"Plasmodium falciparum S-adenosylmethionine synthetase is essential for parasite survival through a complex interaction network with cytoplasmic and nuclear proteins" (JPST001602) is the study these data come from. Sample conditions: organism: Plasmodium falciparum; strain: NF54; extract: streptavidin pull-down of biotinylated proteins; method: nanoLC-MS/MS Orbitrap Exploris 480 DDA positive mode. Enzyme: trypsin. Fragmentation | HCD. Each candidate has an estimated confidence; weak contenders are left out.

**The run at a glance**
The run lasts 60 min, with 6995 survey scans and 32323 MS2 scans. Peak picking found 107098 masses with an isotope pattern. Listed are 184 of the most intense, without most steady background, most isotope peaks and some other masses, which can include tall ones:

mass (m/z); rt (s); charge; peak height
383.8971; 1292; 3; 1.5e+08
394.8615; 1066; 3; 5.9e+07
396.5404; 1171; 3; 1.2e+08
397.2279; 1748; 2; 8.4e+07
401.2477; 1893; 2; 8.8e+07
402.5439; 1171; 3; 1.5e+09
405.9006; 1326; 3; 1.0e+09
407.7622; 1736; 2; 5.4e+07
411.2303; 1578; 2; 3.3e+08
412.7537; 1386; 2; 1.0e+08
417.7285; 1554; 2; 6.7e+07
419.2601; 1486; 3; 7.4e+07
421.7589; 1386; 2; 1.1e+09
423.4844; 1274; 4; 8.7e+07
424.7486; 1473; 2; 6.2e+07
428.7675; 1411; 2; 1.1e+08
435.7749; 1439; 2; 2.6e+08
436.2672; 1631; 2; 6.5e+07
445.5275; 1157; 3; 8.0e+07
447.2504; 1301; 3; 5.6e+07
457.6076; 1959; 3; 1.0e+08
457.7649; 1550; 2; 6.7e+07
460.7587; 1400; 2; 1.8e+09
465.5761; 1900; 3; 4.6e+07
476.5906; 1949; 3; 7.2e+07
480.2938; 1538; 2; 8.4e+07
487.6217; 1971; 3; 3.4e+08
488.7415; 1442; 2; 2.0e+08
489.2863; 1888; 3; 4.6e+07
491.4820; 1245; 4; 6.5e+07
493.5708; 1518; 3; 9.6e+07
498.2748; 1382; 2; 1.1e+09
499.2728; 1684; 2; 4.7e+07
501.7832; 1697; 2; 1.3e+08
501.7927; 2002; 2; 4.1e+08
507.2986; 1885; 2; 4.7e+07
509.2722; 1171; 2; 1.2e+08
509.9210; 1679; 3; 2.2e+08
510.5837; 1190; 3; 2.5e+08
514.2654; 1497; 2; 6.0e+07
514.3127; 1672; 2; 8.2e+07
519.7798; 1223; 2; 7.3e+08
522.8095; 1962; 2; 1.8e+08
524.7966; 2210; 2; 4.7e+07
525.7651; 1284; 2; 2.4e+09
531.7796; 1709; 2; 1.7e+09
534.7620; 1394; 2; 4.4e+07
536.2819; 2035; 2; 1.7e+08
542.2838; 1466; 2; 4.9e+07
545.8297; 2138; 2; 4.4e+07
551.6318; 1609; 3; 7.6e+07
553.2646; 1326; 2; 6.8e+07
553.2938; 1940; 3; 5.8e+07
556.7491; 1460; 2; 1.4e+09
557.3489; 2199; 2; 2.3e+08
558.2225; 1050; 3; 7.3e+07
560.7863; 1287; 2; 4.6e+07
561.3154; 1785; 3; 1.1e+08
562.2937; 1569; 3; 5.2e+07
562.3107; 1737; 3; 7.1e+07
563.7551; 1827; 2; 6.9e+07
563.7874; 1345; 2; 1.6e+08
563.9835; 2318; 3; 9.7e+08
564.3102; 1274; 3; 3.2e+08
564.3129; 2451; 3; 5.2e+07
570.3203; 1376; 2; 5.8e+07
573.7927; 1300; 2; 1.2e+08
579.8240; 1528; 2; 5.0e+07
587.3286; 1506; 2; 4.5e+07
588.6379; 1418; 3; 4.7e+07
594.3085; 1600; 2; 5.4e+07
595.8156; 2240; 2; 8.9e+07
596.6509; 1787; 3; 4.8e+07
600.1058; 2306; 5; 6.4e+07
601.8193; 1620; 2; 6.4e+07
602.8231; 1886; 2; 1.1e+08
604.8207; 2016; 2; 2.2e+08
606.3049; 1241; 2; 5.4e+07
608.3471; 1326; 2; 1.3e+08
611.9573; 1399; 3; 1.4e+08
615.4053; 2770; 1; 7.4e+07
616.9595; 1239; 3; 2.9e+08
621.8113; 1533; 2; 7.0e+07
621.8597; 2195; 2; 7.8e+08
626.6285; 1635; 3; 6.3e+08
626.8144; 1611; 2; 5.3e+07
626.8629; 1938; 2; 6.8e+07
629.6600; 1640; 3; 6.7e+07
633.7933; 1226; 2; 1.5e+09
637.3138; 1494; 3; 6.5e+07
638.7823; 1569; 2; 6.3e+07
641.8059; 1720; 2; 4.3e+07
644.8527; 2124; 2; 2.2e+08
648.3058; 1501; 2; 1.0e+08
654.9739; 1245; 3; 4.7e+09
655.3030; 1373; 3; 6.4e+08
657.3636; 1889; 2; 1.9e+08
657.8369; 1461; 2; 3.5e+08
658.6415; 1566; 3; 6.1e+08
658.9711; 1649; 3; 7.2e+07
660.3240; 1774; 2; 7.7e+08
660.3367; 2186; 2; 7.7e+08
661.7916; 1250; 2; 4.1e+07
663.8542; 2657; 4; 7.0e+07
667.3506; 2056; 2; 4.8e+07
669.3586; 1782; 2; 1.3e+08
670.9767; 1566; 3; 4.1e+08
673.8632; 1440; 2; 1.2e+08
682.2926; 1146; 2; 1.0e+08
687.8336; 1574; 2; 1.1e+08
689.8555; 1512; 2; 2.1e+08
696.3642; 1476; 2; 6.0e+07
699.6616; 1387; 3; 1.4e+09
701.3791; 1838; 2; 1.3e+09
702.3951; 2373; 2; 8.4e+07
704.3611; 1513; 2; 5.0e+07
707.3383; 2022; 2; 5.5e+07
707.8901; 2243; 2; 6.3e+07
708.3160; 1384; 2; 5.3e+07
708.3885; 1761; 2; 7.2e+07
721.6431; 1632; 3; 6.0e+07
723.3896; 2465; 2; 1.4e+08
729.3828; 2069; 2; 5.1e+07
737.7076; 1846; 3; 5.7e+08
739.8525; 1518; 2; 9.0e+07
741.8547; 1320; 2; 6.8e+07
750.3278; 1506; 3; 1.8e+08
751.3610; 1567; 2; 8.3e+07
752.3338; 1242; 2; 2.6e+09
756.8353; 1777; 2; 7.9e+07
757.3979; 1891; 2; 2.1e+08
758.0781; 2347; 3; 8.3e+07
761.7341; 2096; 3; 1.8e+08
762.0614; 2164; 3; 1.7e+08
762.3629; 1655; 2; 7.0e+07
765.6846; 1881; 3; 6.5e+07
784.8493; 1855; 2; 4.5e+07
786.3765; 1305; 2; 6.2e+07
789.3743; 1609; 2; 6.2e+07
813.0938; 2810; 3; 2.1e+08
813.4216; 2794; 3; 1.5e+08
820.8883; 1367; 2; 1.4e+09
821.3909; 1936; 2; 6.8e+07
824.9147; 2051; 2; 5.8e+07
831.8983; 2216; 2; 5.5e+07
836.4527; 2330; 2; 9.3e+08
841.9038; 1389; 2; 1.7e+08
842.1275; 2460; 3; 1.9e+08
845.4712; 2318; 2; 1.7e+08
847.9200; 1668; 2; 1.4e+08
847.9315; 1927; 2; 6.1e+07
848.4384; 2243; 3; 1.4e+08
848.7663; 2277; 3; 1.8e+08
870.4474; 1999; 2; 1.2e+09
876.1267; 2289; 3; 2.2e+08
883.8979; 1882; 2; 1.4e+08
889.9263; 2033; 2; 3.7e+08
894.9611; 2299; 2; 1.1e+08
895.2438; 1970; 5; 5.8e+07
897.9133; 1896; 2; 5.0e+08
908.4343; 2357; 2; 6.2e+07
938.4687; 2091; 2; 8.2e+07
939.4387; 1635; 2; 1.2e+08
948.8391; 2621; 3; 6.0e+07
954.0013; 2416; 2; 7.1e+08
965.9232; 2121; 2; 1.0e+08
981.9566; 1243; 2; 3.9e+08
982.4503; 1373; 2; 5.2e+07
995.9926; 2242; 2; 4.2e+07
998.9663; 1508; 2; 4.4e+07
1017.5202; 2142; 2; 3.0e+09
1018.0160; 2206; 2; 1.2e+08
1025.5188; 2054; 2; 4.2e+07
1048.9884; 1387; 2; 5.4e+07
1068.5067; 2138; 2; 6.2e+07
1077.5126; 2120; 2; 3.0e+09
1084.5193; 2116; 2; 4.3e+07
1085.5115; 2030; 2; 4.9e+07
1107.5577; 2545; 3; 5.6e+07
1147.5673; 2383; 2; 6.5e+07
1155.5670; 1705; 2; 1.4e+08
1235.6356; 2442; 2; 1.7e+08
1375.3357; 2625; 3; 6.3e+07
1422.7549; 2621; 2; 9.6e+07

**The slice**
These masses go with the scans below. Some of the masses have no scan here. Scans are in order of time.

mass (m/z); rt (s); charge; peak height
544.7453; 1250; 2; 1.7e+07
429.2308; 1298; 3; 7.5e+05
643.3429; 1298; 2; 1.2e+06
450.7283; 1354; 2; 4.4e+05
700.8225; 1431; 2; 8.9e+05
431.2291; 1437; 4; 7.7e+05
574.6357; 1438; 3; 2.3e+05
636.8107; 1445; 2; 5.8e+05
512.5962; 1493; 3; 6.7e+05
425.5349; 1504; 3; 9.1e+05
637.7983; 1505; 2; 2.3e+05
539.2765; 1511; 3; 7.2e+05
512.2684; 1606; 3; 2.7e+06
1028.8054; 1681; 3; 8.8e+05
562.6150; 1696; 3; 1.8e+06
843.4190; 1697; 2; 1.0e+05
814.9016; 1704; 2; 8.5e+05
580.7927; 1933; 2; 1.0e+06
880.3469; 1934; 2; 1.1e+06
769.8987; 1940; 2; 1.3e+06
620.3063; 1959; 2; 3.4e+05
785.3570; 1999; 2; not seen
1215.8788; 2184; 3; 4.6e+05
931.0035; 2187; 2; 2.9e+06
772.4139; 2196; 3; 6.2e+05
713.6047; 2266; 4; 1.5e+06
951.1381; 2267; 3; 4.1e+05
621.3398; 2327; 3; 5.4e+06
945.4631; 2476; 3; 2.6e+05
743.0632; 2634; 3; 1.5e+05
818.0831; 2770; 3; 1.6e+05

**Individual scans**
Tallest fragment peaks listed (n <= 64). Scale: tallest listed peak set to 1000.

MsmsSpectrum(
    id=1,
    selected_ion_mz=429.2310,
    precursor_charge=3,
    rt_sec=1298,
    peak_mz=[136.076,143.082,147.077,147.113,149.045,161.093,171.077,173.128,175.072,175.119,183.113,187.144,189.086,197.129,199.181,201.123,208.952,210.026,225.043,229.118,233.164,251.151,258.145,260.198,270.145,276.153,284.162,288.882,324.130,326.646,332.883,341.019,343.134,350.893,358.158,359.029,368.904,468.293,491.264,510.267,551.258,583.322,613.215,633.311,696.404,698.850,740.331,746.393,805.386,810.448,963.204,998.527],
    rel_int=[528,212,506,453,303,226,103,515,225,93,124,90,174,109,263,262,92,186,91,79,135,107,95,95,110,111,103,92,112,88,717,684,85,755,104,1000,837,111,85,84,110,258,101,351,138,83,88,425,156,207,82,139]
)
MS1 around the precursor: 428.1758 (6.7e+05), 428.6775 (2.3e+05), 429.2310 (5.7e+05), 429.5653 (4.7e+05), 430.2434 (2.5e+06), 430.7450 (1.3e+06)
Assigned peaks:
  147.113 y1 +K
  260.198 y2 +I
  468.293 y4 +HA
  583.322 y5 +D
  696.404 y6 +I
  810.448 y7 +N
  998.527 y9 +ST
  175.072 b2 +SS
  270.145 b3-H2O
  147.077 a2
Plausible peptides:
1. SSLSTNIDHAIK (secure)

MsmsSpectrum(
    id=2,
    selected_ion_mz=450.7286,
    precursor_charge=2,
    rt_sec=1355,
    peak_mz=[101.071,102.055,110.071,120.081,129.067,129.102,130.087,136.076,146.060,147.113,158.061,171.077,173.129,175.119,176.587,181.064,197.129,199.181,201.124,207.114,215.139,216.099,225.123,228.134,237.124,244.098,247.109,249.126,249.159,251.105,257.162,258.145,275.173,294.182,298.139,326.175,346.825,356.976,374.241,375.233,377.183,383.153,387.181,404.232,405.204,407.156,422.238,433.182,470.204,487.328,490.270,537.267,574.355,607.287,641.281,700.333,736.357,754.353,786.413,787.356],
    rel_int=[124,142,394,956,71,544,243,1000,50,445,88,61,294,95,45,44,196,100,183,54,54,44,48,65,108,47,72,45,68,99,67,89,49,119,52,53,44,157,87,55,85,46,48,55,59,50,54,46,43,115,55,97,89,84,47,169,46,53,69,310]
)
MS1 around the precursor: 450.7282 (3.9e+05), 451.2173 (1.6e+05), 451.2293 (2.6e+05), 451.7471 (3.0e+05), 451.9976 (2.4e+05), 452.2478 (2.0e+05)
Assigned peaks:
  147.113 y1 +K
  294.182 y2 +F
  422.238 y3 +Q
  537.267 y4 +D
  700.333 y5 +Y
  787.356 y6 +S
  201.124 b2 +LS
  754.353 b6
  129.102 y1-H2O
  130.087 y1-NH3
  404.232 y3-H2O
  173.129 a2
  251.105 internal-SY
  407.156 internal-YDQ
  101.071 imm. Q
  120.081 imm. F
  136.076 imm. Y
Plausible peptides:
1. LSYDQFK (secure)

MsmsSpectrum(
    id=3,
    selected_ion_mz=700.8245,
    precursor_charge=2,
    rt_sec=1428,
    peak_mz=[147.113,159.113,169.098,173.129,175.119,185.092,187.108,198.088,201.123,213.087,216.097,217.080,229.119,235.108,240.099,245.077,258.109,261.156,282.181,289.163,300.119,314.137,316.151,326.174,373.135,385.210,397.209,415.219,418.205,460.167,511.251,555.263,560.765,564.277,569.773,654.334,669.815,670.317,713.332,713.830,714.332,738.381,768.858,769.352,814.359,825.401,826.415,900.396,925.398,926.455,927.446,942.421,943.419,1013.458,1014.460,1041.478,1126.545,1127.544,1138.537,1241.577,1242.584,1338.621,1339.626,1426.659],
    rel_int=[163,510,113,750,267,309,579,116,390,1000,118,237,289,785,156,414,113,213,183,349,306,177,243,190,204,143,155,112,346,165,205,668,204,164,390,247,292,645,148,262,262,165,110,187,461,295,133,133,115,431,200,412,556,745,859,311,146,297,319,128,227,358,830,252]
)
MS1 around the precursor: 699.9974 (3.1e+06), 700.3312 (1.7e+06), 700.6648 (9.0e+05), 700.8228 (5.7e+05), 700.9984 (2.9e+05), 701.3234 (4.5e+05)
Assigned peaks:
  147.113 y1 +K
  261.156 y2 +N
  511.251 y4 +SY
  738.381 y7 +GGI
  825.401 y8 +S
  926.455 y9 +T
  1041.478 y10 +D
  1138.537 y11 +P
  569.773 y11^2+
  560.765 y11-H2O^2+
  235.108 a2
Plausible peptides:
1. DFPDTSGGISYNK (secure)
Likely co-fragmented peptide: VSIDEQSPDIAQC[Carbamidomethyl]VHENR (3+), giving y1 175.119, b2 187.108, y2 289.163, b4 415.219, y3 418.205, y4 555.263, y5 654.334, y6 814.359, y7 942.421, y8 1013.458, y9 1126.545, y10 1241.577, y11 1338.621

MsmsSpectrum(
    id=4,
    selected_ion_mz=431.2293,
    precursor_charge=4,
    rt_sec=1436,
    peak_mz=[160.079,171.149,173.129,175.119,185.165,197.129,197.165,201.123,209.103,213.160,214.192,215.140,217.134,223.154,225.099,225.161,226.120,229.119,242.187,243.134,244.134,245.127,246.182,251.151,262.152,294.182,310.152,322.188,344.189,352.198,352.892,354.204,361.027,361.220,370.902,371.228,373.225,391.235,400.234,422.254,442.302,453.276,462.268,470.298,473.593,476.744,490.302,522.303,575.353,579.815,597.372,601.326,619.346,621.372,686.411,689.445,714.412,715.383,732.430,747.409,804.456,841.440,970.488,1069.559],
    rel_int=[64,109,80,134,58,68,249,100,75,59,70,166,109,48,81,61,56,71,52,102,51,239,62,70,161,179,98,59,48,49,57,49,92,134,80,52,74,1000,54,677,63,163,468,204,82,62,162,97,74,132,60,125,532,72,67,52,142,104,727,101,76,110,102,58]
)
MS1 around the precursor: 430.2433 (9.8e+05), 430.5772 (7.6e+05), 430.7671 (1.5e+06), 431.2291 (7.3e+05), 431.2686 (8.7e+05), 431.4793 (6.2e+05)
Assigned peaks:
  246.182 y2 +VK
  597.372 y5 +THI
  841.440 y7 +DE
  970.488 y8 +E
  1069.559 y9 +V
  473.593 y12^3+ +HIV
  476.744 y8-H2O^2+
Plausible peptides:
1. MTAHIVVEDETHIVK (probable)
Likely co-fragmented peptide: KIEVPFK (2+), giving b2 242.187, y2 294.182, b3 371.228, y3 391.235, b4 470.298, y4 490.302, y5 619.346, y6 732.430

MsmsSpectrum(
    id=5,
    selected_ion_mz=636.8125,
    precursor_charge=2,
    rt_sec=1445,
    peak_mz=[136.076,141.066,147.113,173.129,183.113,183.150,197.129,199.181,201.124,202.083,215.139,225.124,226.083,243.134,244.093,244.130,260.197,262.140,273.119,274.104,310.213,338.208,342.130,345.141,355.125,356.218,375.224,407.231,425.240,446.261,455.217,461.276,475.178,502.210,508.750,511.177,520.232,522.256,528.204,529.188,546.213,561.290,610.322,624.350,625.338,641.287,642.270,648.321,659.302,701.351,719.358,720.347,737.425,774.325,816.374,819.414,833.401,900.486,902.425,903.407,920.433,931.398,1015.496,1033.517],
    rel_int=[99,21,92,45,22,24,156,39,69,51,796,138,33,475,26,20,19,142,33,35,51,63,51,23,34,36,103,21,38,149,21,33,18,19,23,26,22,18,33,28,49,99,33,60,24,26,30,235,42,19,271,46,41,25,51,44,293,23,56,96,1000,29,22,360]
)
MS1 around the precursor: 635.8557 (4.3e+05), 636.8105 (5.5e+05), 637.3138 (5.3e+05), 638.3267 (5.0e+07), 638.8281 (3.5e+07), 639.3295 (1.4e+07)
Assigned peaks:
  147.113 y1 +K
  260.197 y2 +L
  461.276 y4 +SN
  737.425 y6 +IY
  900.486 y7 +Y
  244.093 b2 +EN
  226.083 b2-H2O
  355.125 b3-H2O
  345.141 a3
  136.076 imm. Y
Plausible peptides:
1. ENEYIYSNLK (probable)

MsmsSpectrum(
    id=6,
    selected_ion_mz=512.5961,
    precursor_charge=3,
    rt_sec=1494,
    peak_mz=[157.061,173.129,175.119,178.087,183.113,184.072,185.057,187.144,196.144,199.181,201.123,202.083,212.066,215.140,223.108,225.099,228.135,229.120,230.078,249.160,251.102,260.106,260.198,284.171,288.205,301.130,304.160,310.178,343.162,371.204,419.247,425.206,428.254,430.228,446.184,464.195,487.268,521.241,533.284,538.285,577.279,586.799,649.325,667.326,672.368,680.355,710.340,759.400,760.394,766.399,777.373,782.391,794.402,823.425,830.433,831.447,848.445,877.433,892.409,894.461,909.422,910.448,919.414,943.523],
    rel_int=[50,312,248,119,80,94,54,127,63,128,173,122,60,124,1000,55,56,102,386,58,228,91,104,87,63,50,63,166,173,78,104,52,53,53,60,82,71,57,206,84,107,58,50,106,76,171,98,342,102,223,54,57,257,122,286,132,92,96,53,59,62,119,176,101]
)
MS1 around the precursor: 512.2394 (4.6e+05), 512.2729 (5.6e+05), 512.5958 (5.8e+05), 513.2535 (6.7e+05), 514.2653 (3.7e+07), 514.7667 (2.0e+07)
Assigned peaks:
  284.171 y2 +HK
  371.204 y3 +S
  672.368 y6 +STL
  759.400 y7 +S
  830.433 y8 +A
  943.523 y9 +L
  586.799 y11^2+ +N[Deamidated]N
  251.102 b2 +SY
  777.373 b7
  223.108 a2
  343.162 internal-LN[Deamidated]N
Plausible peptides:
1. SYLN[Deamidated]NLASSTLSHK (uncertain)
2. SYLNN[Deamidated]LASSTLSHK (uncertain)

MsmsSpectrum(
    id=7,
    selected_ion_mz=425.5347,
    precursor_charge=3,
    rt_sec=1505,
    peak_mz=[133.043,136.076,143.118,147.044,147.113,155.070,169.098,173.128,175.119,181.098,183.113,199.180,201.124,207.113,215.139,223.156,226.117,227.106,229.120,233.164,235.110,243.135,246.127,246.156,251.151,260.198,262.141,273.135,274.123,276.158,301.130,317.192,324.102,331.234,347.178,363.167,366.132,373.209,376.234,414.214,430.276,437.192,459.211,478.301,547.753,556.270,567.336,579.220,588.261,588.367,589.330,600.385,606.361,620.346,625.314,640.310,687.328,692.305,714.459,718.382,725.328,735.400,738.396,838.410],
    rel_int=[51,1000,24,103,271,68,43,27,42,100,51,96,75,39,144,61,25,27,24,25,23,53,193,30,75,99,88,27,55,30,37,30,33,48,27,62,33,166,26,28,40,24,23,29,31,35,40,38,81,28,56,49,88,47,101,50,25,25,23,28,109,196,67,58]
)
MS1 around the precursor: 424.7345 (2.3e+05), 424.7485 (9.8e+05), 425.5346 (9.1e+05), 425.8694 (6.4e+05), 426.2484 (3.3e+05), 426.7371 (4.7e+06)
Assigned peaks:
  147.113 y1 +K
  262.141 y2 +D
  588.261 y4 +YY
  725.328 y5 +H
  363.167 y5^2+
  838.410 y6 +L
  556.270 y8^2+ +C[Carbamidomethyl]L
  324.102 b2 +YC[Carbamidomethyl]
  437.192 b3 +L
  687.328 b5 +LH
  547.753 y8-NH3^2+
  414.214 internal-LHY
  579.220 internal-HYYD
  133.043 imm. C(cam)
  136.076 imm. Y
Plausible peptides:
1. YC[Carbamidomethyl]LLHYYDK (secure)

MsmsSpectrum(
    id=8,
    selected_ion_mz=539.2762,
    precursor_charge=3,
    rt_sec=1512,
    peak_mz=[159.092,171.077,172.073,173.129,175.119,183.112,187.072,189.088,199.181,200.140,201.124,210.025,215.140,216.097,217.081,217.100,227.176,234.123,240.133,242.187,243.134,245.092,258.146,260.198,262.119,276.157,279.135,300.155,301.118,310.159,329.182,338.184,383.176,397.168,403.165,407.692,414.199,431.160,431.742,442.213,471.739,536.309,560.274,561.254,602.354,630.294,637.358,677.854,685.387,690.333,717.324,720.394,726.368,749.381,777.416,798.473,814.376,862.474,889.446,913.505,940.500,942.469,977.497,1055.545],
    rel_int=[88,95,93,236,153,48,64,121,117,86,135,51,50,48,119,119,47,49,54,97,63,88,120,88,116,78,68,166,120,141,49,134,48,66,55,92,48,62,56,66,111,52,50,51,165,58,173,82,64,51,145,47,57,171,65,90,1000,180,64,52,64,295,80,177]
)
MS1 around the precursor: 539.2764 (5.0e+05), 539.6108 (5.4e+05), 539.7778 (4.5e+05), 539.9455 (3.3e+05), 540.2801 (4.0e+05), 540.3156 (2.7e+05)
Assigned peaks:
  175.119 y1 +R
  338.184 y2 +Y
  630.294 y4 +YE
  717.324 y5 +S
  814.376 y6 +P
  407.692 y6^2+
  942.469 y7 +K
  471.739 y7^2+
  1055.545 y8 +I
  677.854 y11^2+ +GEI
  262.119 b2 +FN
  726.368 y12-NH3^2+
  245.092 b2-NH3
  431.160 b4-NH3
  234.123 a2
  300.155 internal-GEI
  301.118 internal-NGE
  414.199 internal-NGEI
Plausible peptides:
1. FNGEIIKPSYEYR (secure)

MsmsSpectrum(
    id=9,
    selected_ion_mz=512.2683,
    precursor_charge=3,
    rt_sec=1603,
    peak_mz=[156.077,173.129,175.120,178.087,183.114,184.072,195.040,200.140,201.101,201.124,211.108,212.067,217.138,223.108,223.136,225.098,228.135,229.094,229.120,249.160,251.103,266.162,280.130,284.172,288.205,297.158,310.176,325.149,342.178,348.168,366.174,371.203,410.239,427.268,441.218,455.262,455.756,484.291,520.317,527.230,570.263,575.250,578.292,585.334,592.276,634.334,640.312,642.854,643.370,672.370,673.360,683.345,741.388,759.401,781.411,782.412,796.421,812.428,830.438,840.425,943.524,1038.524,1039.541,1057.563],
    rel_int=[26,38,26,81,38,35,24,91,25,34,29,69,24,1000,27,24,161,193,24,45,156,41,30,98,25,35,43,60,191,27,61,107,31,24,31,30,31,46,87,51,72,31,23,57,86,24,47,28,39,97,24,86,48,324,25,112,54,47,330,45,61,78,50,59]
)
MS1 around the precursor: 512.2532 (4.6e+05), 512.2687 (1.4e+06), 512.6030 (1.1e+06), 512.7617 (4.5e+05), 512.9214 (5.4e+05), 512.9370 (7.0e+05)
Assigned peaks:
  284.172 y2 +HK
  371.203 y3 +S
  484.291 y4 +L
  585.334 y5 +T
  672.370 y6 +S
  759.401 y7 +S
  830.438 y8 +A
  943.524 y9 +L
  1057.563 y10 +N
  642.854 y12^2+ +LN
  251.103 b2 +SY
  592.276 b5 +LNN
  266.162 y2-H2O
  741.388 y7-H2O
  812.428 y8-H2O
  1039.541 y10-H2O
  634.334 y12-NH3^2+
  575.250 b5-NH3
  223.108 a2
  173.129 internal-LS-CO
  183.114 internal-LS-H2O
  200.140 internal-LN-CO
  201.101 internal-NN-CO
  201.124 internal-LS
  225.098 internal-SH
  228.135 internal-LN
  229.094 internal-NN
  342.178 internal-LNN
  455.262 internal-LNNL
Plausible peptides:
1. SYLNNLASSTLSHK (secure)
Likely co-fragmented peptide: MDIHPTTVIC[Carbamidomethyl]GYK (3+), giving y2 310.176, y4 527.230, y5 640.312, y7 840.425, y9 1038.524

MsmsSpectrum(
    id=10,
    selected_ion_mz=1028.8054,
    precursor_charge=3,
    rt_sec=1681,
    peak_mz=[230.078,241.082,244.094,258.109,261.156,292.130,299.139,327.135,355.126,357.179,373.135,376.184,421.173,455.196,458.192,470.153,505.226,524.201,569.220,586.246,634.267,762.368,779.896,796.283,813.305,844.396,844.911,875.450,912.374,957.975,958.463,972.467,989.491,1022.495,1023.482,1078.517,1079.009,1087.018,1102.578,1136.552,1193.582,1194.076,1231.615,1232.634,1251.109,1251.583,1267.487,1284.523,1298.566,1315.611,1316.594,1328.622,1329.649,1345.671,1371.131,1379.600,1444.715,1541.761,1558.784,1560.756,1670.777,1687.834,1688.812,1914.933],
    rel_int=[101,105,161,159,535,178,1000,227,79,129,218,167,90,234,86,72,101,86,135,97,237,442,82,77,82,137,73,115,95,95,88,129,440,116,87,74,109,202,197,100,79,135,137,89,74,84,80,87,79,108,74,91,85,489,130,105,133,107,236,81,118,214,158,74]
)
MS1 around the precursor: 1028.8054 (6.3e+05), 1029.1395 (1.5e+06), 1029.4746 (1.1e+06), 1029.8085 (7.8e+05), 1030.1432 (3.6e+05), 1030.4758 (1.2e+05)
Assigned peaks:
  261.156 y2 +NK
  376.184 y3 +D
  505.226 y4 +E
  634.267 y5 +E
  762.368 y6 +K
  875.450 y7 +I
  989.491 y8 +N
  1102.578 y9 +I
  1231.615 y10 +E
  1345.671 y11 +N
  1444.715 y12 +V
  1558.784 y13 +N
  779.896 y13^2+
  1687.834 y14 +E
  844.396 y14^2+
  1914.933 y16 +NI
  957.975 y16^2+
  1022.495 y17^2+ +E
  1087.018 y18^2+ +E
  1136.552 y19^2+ +V
  1193.582 y20^2+ +N
  1251.109 y21^2+ +D
  1315.611 y22^2+ +E
  327.135 b2 +YY
  455.196 b3 +Q
  813.305 b6 +EDN
  912.374 b7 +V
  1284.523 b10 +EEN
  972.467 y8-NH3
  1328.622 y11-NH3
  1541.761 y13-NH3
  1670.777 y14-NH3
  1078.517 y18-NH3^2+
  1371.131 y23-NH3^2+
  796.283 b6-NH3
  1267.487 b10-NH3
  1379.600 b11-H2O
  299.139 a2
  230.078 internal-DN
  244.094 internal-EN
  258.109 internal-QE
  292.130 internal-YQ
  355.126 internal-QED-H2O
  357.179 internal-ENI
  373.135 internal-QED
  421.173 internal-YQE
  458.192 internal-EDNV
  1194.076 y20^2+ M+1
Plausible peptides:
1. YYQEDNVEENIENVNEINIKEEDNK (secure)

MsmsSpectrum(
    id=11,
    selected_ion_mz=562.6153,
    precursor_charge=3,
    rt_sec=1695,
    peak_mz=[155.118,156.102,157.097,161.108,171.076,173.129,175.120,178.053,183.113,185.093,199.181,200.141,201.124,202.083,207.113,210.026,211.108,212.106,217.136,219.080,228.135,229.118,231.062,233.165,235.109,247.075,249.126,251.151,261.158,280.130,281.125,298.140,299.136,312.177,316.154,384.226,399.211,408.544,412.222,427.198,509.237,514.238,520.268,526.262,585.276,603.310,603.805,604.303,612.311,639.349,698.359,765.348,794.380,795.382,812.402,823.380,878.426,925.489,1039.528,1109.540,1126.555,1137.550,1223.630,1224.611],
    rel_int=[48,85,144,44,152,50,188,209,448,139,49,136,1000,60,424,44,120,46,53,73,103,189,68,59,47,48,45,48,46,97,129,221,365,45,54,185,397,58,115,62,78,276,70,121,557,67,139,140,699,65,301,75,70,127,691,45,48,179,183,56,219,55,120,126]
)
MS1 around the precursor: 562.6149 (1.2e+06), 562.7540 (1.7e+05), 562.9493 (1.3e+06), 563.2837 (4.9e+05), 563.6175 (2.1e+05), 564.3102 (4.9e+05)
Assigned peaks:
  175.120 y1 +R
  312.177 y2 +H
  399.211 y3 +S
  514.238 y4 +D
  585.276 y5 +A
  698.359 y6 +L
  812.402 y7 +N
  925.489 y8 +I
  1039.528 y9 +N
  520.268 y9^2+
  1126.555 y10 +S
  612.311 y11^2+ +P
  229.118 b2 +EV
  316.154 b3 +S
  795.382 y7-NH3
  1109.540 y10-NH3
  603.310 y11-H2O^2+
  211.108 b2-H2O
  298.140 b3-H2O
  201.124 a2
  157.097 internal-PS-CO
  185.093 internal-PS
  200.141 internal-NI-CO
  202.083 internal-SN
  207.113 internal-SF-CO
  228.135 internal-NI
  235.109 internal-SF
  281.125 internal-PSN-H2O
  299.136 internal-PSN
  412.222 internal-PSNI
  526.262 internal-PSNIN
  639.349 internal-PSNINL
Plausible peptides:
1. EVSFPSNINLADSHR (secure)

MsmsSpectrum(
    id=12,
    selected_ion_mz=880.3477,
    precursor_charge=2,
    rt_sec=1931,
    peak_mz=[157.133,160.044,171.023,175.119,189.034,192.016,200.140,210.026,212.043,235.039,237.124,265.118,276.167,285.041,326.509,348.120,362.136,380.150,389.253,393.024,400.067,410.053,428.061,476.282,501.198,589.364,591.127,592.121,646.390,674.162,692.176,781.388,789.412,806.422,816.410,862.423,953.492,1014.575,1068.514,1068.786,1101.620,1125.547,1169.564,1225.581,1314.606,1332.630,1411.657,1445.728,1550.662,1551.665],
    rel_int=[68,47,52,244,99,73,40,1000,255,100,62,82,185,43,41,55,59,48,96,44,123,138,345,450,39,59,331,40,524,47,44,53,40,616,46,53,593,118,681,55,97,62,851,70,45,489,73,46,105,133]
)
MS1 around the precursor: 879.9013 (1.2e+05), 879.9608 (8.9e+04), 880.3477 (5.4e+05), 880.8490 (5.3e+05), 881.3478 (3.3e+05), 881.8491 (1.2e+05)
Assigned peaks: none
Plausible peptides: no peptide assigned

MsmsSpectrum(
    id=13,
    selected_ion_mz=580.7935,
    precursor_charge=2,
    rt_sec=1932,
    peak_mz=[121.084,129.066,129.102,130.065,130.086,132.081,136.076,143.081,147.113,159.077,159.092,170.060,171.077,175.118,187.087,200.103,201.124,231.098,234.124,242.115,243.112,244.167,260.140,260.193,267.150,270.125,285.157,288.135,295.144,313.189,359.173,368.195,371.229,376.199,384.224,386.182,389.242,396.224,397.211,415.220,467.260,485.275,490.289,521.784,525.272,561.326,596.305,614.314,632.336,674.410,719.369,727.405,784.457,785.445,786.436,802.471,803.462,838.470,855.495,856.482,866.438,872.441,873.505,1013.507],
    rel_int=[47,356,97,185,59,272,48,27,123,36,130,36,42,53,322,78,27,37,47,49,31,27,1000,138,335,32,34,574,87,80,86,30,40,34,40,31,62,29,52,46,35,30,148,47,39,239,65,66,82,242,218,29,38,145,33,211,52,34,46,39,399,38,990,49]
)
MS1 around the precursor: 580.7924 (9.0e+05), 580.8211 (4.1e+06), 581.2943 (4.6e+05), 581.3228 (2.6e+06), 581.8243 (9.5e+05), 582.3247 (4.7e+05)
Assigned peaks:
  175.118 y1 +R
  632.336 y5
  719.369 y6 +S
  866.438 y7 +F
  1013.507 y8 +F
  295.144 b2 +FF
  267.150 a2
Plausible peptides:
1. FFFSSELQR (secure)
Likely co-fragmented peptide: TWAQLATELK (2+), giving y1 147.113, b2 288.135, b3 359.173, y3 389.242, y4 490.289, y5 561.326, y6 674.410, y7 802.471, y8 873.505

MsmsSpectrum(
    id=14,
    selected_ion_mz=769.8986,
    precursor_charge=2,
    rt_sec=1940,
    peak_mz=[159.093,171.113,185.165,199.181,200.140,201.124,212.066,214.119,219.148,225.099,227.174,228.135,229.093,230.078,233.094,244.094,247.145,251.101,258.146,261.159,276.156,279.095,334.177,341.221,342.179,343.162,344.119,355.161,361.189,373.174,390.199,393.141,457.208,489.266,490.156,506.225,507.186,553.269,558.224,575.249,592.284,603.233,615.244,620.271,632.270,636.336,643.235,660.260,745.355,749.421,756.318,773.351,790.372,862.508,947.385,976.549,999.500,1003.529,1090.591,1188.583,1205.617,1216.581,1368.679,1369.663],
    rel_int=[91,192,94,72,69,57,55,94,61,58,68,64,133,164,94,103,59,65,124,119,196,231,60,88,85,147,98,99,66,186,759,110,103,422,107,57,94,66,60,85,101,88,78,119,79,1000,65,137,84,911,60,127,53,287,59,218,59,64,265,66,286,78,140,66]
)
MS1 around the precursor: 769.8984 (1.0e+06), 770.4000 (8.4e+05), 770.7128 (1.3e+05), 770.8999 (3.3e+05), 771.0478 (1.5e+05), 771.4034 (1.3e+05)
Assigned peaks:
  276.156 y2 +EK
  390.199 y3 +N
  489.266 y4 +V
  636.336 y5 +F
  749.421 y6 +I
  862.508 y7 +I
  976.549 y8 +N
  1090.591 y9 +N
  1205.617 y10 +D
  1368.679 y11 +Y
  171.113 b2 +GI
  334.177 b3 +Y
  790.372 b7
  258.146 y2-H2O
  373.174 y3-NH3
  1188.583 y10-NH3
  660.260 b6-NH3
  773.351 b7-NH3
  199.181 internal-II-CO
  200.140 internal-NI-CO
  214.119 internal-VN
  219.148 internal-FV-CO
  227.174 internal-II
  228.135 internal-NI
  229.093 internal-NN
  230.078 internal-DN
  244.094 internal-NE
  247.145 internal-FV
  261.159 internal-IF
  341.221 internal-NII
  342.179 internal-NNI
  343.162 internal-VNE
  344.119 internal-DNN
  361.189 internal-FVN
  393.141 internal-YDN
  457.208 internal-DNNI
  506.225 internal-IYDN
  507.186 internal-YDNN
Plausible peptides:
1. GIYDNNIIFVNEK (secure)

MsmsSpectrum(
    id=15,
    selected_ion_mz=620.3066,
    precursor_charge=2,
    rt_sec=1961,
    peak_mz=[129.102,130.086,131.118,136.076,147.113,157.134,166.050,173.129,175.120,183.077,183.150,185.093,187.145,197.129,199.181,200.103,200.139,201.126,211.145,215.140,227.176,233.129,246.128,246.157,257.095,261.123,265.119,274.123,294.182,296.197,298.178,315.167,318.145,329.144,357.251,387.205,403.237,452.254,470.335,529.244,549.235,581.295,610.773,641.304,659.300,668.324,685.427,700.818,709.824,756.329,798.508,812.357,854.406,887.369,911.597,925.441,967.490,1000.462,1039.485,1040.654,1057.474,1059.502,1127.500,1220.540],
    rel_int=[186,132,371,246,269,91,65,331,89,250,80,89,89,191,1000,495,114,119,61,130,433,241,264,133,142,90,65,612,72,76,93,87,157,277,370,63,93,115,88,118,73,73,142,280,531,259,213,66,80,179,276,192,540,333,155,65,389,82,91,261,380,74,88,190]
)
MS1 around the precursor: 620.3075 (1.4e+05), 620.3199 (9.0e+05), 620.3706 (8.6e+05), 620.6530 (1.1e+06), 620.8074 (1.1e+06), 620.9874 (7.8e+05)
Assigned peaks:
  147.113 y1 +K
  812.357 y7
  925.441 y8 +I
  1039.485 y9 +N
  201.126 b2 +SL
  315.167 b3 +N
  129.102 y1-H2O
  130.086 y1-NH3
  200.139 y2-H2O
  173.129 a2
Plausible peptides:
1. SLNIFNMDSAK (probable)
Likely co-fragmented peptide: AQEILSQLPIK (2+), giving b2 200.103, b3 329.144, y3 357.251, y4 470.335, y6 685.427, y7 798.508, y8 911.597

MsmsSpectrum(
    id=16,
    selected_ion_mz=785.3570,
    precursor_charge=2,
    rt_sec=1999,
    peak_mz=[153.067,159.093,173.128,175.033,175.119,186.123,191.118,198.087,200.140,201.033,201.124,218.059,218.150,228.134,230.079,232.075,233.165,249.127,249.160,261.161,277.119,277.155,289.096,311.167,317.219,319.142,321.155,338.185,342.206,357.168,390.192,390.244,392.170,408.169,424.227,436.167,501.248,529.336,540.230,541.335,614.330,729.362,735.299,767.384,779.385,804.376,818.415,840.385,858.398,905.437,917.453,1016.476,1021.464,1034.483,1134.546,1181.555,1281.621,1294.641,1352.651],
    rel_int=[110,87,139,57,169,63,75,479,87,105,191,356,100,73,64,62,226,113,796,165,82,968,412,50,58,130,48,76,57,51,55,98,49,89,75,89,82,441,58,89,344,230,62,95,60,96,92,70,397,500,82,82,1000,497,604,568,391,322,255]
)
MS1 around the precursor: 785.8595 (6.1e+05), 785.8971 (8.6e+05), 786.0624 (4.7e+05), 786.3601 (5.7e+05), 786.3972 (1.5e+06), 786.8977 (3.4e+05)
Assigned peaks:
  175.119 y1 +R
  338.185 y2 +Y
  501.248 y3 +Y
  614.330 y4 +I
  729.362 y5 +D
  858.398 y6 +E
  1021.464 y7 +Y
  1134.546 y8 +L
  1281.621 y9 +F
  1352.651 y10 +A
  218.059 b2 +GC[Carbamidomethyl]
  289.096 b3 +A
  436.167 b4 +F
  321.155 y2-NH3
  840.385 y6-H2O
  408.169 a4
  424.227 internal-FLY
Plausible peptides:
1. GC[Carbamidomethyl]AFLYEDIYYR (secure)
Likely co-fragmented peptide: LYLFESC[Carbamidomethyl]EPTIAK (2+), giving y2 218.150, b2 277.155, y5 529.336, y8 905.437, y9 1034.483, y10 1181.555, y11 1294.641

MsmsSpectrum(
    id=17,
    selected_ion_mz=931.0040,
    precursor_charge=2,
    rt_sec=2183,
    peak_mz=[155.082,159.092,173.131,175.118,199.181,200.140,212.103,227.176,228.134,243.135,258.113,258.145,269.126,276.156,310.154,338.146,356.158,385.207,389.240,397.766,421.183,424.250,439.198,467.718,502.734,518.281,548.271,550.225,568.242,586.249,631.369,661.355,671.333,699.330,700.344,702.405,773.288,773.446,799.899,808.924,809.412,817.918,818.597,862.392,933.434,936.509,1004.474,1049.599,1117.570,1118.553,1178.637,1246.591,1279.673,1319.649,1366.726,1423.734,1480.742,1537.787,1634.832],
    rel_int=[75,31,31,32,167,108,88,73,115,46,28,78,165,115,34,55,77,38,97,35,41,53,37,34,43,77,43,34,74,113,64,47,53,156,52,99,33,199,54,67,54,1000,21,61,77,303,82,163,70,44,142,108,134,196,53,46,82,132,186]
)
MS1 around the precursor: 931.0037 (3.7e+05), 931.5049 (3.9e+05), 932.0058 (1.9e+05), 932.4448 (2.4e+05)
Assigned peaks:
  276.156 y2 +EK
  389.240 y3 +I
  518.281 y4 +E
  631.369 y5 +L
  702.405 y6 +A
  773.446 y7 +A
  936.509 y8 +Y
  1049.599 y9 +I
  1178.637 y10 +E
  1279.673 y11 +T
  1366.726 y12 +S
  1423.734 y13 +G
  1480.742 y14 +G
  1537.787 y15 +G
  1634.832 y16 +P
  817.918 y16^2+
  227.176 b2 +IL
  258.145 y2-H2O
  808.924 y16-H2O^2+
  809.412 y16-NH3^2+
  199.181 a2
  155.082 internal-PG
  212.103 internal-PGG
  243.135 internal-EI
  269.126 internal-PGGG
  356.158 internal-PGGGS
  385.207 internal-AALE
Plausible peptides:
1. ILPGGGSTEIYAALEIEK (secure)

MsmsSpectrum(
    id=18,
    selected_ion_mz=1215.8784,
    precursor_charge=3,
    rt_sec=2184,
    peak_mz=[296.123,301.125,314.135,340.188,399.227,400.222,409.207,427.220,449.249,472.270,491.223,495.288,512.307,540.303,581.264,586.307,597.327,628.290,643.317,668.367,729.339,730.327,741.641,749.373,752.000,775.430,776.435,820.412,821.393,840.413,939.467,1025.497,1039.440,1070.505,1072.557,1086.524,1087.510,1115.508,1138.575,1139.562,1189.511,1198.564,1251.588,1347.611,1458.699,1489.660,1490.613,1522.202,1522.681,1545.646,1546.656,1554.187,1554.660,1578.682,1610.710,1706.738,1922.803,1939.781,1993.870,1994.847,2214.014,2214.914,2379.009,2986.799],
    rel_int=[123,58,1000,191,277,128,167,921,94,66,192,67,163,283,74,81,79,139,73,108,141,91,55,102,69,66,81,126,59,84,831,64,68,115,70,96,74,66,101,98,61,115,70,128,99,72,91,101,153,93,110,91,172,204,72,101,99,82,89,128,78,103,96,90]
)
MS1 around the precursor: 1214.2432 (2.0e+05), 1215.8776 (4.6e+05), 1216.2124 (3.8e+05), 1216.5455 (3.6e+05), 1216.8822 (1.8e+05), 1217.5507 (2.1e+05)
Assigned peaks:
  491.223 y4
  628.290 y5 +H
  729.339 y6 +T
  939.467 y8 +PL
  1070.505 y9 +M
  1347.611 y11 +NY
  1706.738 y14 +ETE
  1922.803 y16 +TD
  1993.870 y17 +A
  1489.660 y26^2+
  314.135 b3 +SPE
  427.220 b4 +L
  540.303 b5 +I
  597.327 b6 +G
  668.367 b7 +A
  840.413 b9 +GD
  1025.497 b11 +QG
  1138.575 b12 +I
  730.327 y12-NH3^2+
  296.123 b3-H2O
  409.207 b4-H2O
  399.227 a4
  512.307 a5
  340.188 internal-PEL
  449.249 internal-PLTH
  586.307 internal-PLTHH
  749.373 internal-PLTHHY
Plausible peptides:
1. SPELIGAGDQGIM[Oxidation]FGYATDETENYMPLTHHYAT (secure)

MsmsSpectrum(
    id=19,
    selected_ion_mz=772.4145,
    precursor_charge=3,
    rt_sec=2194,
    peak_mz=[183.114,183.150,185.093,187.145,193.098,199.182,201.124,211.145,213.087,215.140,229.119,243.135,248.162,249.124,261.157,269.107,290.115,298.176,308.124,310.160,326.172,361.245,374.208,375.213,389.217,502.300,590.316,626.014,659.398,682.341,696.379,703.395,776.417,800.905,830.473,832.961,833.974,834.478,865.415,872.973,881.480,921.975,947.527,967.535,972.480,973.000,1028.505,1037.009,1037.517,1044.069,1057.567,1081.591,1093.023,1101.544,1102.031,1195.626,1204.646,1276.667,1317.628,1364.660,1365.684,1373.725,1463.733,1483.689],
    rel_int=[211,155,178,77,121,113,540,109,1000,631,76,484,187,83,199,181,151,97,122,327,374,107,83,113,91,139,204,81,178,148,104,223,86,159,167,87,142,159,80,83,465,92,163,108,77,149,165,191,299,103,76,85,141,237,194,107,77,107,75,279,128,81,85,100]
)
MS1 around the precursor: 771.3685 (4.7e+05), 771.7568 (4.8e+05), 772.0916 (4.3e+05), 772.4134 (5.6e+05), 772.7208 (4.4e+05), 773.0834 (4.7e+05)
Assigned peaks:
  261.157 y2 +NK
  389.217 y3 +Q
  502.300 y4 +L
  830.473 y7 +TQV
  967.535 y8 +H
  776.417 y13^2+
  832.961 y14^2+ +L
  881.480 y15^2+ +P
  1044.069 y18^2+ +PDL
  696.379 y18^3+
  229.119 b2 +EV
  326.172 b3 +P
  872.973 y15-NH3^2+
  201.124 a2
  298.176 a3
  682.341 internal-PLENLD
Plausible peptides:
1. EVPDLPLENLDIHTQVLQNK (secure)

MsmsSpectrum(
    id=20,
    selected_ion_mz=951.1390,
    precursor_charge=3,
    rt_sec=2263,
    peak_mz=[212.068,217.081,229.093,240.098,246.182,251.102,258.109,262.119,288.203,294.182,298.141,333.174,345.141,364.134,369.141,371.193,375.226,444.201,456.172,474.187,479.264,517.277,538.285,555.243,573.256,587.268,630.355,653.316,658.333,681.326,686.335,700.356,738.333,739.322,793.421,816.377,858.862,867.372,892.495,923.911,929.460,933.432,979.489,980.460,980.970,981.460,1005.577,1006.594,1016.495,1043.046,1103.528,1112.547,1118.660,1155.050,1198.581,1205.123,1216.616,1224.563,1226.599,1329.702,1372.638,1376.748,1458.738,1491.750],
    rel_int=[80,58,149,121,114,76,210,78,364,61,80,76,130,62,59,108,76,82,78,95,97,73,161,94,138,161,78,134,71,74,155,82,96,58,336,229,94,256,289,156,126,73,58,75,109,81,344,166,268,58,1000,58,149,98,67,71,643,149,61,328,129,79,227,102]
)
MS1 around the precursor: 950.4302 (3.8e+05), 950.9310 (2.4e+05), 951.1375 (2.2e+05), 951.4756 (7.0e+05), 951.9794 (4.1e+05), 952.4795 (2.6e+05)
Assigned peaks:
  288.203 y2 +IR
  517.277 y4 +ND
  630.355 y5 +L
  793.421 y6 +Y
  892.495 y7 +V
  1005.577 y8 +L
  1118.660 y9 +I
  1376.748 y11 +EE
  1491.750 y12 +D
  1043.046 y17^2+
  229.093 b2 +NN
  979.489 b9
  738.333 b13^2+
  867.372 b15^2+ +EE
  923.911 b16^2+ +I
  980.460 b17^2+ +L
  212.068 b2-NH3
  858.862 b15-NH3^2+
  479.264 internal-HVIE
  980.970 b17^2+ M+1
Plausible peptides:
1. NNNTVSHVIEDHDEEILVYLNDIR (secure)
Likely co-fragmented peptide: VSEQELLSSIYDYEVK (2+), giving y2 246.182, y3 375.226, y4 538.285, b5 573.256, y5 653.316, b6 686.335, y6 816.377, y7 929.460, y8 1016.495, y9 1103.528, y10 1216.616, y11 1329.702, y12 1458.738

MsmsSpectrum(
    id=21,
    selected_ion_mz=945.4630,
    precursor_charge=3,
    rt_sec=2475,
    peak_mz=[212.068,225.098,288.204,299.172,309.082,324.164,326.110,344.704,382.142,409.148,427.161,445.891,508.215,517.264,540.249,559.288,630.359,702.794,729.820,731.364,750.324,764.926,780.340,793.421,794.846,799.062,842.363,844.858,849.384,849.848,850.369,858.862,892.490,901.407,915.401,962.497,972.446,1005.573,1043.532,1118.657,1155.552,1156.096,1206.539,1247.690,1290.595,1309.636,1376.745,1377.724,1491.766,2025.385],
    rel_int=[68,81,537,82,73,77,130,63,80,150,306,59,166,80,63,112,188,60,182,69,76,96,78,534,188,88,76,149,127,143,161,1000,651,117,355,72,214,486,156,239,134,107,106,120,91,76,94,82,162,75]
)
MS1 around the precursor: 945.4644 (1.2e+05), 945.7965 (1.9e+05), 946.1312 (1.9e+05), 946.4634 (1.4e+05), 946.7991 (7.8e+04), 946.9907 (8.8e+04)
Assigned peaks:
  288.204 y2 +IR
  630.359 y5 +LND
  793.421 y6 +Y
  892.490 y7 +V
  1005.573 y8 +L
  1118.657 y9 +I
  1247.690 y10 +E
  1376.745 y11 +E
  1491.766 y12 +D
  212.068 b2 +N[Ammonia-loss]N
  326.110 b3 +N
  427.161 b4 +T
  750.324 b7 +VSH
  849.384 b8 +V
  1206.539 b11 +IED
  729.820 b13^2+ +HD
  858.862 b15^2+ +EE
  915.401 b16^2+ +I
  309.082 b3-NH3
  409.148 b4-H2O
  508.215 b5-H2O
  849.848 b15-H2O^2+
  225.098 internal-SH
  324.164 internal-VSH
Plausible peptides:
1. N[Ammonia-loss]NNTVSHVIEDHDEEILVYLNDIR (outside chance)
2. NN[Ammonia-loss]NTVSHVIEDHDEEILVYLNDIR (outside chance)
3. NNN[Ammonia-loss]TVSHVIEDHDEEILVYLNDIR (outside chance)

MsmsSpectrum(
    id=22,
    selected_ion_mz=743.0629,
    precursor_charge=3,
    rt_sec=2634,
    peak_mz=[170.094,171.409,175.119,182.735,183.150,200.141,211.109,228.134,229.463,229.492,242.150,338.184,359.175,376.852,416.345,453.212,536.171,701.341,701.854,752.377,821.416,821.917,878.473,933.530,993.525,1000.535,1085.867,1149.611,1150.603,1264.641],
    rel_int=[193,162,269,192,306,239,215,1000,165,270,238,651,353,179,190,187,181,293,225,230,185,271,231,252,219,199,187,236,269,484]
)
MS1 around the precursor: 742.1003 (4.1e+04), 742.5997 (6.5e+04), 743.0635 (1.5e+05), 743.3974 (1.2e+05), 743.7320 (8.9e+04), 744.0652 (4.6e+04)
Assigned peaks:
  175.119 y1 +R
  338.184 y2 +Y
  453.212 y3 +D
  752.377 y5 +LW
  993.525 y7 +IQ
  1149.611 y9 +GV
  1264.641 y10 +N[Deamidated]
  701.341 y11^2+ +H
  821.917 y14^2+ +AGL
  878.473 y15^2+ +L
  1000.535 y17^2+ +MI
  228.134 b2 +IN
  359.175 b3 +M
  211.109 b2-NH3
  200.141 a2
  242.150 internal-IQ
Plausible peptides:
1. INMILAGLHN[Deamidated]GVIQLWDYR (secure)

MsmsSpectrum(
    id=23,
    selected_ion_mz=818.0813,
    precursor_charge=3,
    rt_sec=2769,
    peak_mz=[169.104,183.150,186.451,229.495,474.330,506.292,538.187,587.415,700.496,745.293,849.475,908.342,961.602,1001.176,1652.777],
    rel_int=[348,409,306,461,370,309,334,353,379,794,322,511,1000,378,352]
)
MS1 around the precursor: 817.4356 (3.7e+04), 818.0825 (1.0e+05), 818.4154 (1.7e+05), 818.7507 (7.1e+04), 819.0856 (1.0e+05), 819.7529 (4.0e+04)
Assigned peaks:
  474.330 y4
  587.415 y5 +L
  700.496 y6 +L
  961.602 y8 +FN
  745.293 b6
  908.342 b7 +Y
Plausible peptides:
1. NDHTNYYQNNNIFNLLTLIK (probable)

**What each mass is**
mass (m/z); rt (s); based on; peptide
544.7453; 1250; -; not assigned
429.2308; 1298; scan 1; SSLSTNIDHAIK
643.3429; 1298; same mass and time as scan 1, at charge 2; SSLSTNIDHAIK
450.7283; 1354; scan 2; LSYDQFK
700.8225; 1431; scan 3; DFPDTSGGISYNK
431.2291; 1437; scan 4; MTAHIVVEDETHIVK
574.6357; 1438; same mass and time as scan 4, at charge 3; MTAHIVVEDETHIVK
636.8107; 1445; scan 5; ENEYIYSNLK
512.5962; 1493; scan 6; SYLN[Deamidated]NLASSTLSHK (site uncertain)
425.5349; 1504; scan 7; YC[Carbamidomethyl]LLHYYDK
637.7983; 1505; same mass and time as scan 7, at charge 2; YC[Carbamidomethyl]LLHYYDK
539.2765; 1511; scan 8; FNGEIIKPSYEYR
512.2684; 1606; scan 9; SYLNNLASSTLSHK
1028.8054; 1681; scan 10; YYQEDNVEENIENVNEINIKEEDNK
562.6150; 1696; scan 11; EVSFPSNINLADSHR
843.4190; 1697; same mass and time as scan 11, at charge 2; EVSFPSNINLADSHR
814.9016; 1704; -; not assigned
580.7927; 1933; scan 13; FFFSSELQR
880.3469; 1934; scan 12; not assigned
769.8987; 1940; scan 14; GIYDNNIIFVNEK
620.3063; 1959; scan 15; SLNIFNMDSAK
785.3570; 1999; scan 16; GC[Carbamidomethyl]AFLYEDIYYR
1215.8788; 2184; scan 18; SPELIGAGDQGIM[Oxidation]FGYATDETENYMPLTHHYAT
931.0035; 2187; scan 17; ILPGGGSTEIYAALEIEK
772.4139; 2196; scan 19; EVPDLPLENLDIHTQVLQNK
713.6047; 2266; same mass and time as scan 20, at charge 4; NNNTVSHVIEDHDEEILVYLNDIR
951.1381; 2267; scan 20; NNNTVSHVIEDHDEEILVYLNDIR
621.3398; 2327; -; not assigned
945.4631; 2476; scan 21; N[Ammonia-loss]NNTVSHVIEDHDEEILVYLNDIR (only a guess)
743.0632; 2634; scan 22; INMILAGLHN[Deamidated]GVIQLWDYR
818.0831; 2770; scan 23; NDHTNYYQNNNIFNLLTLIK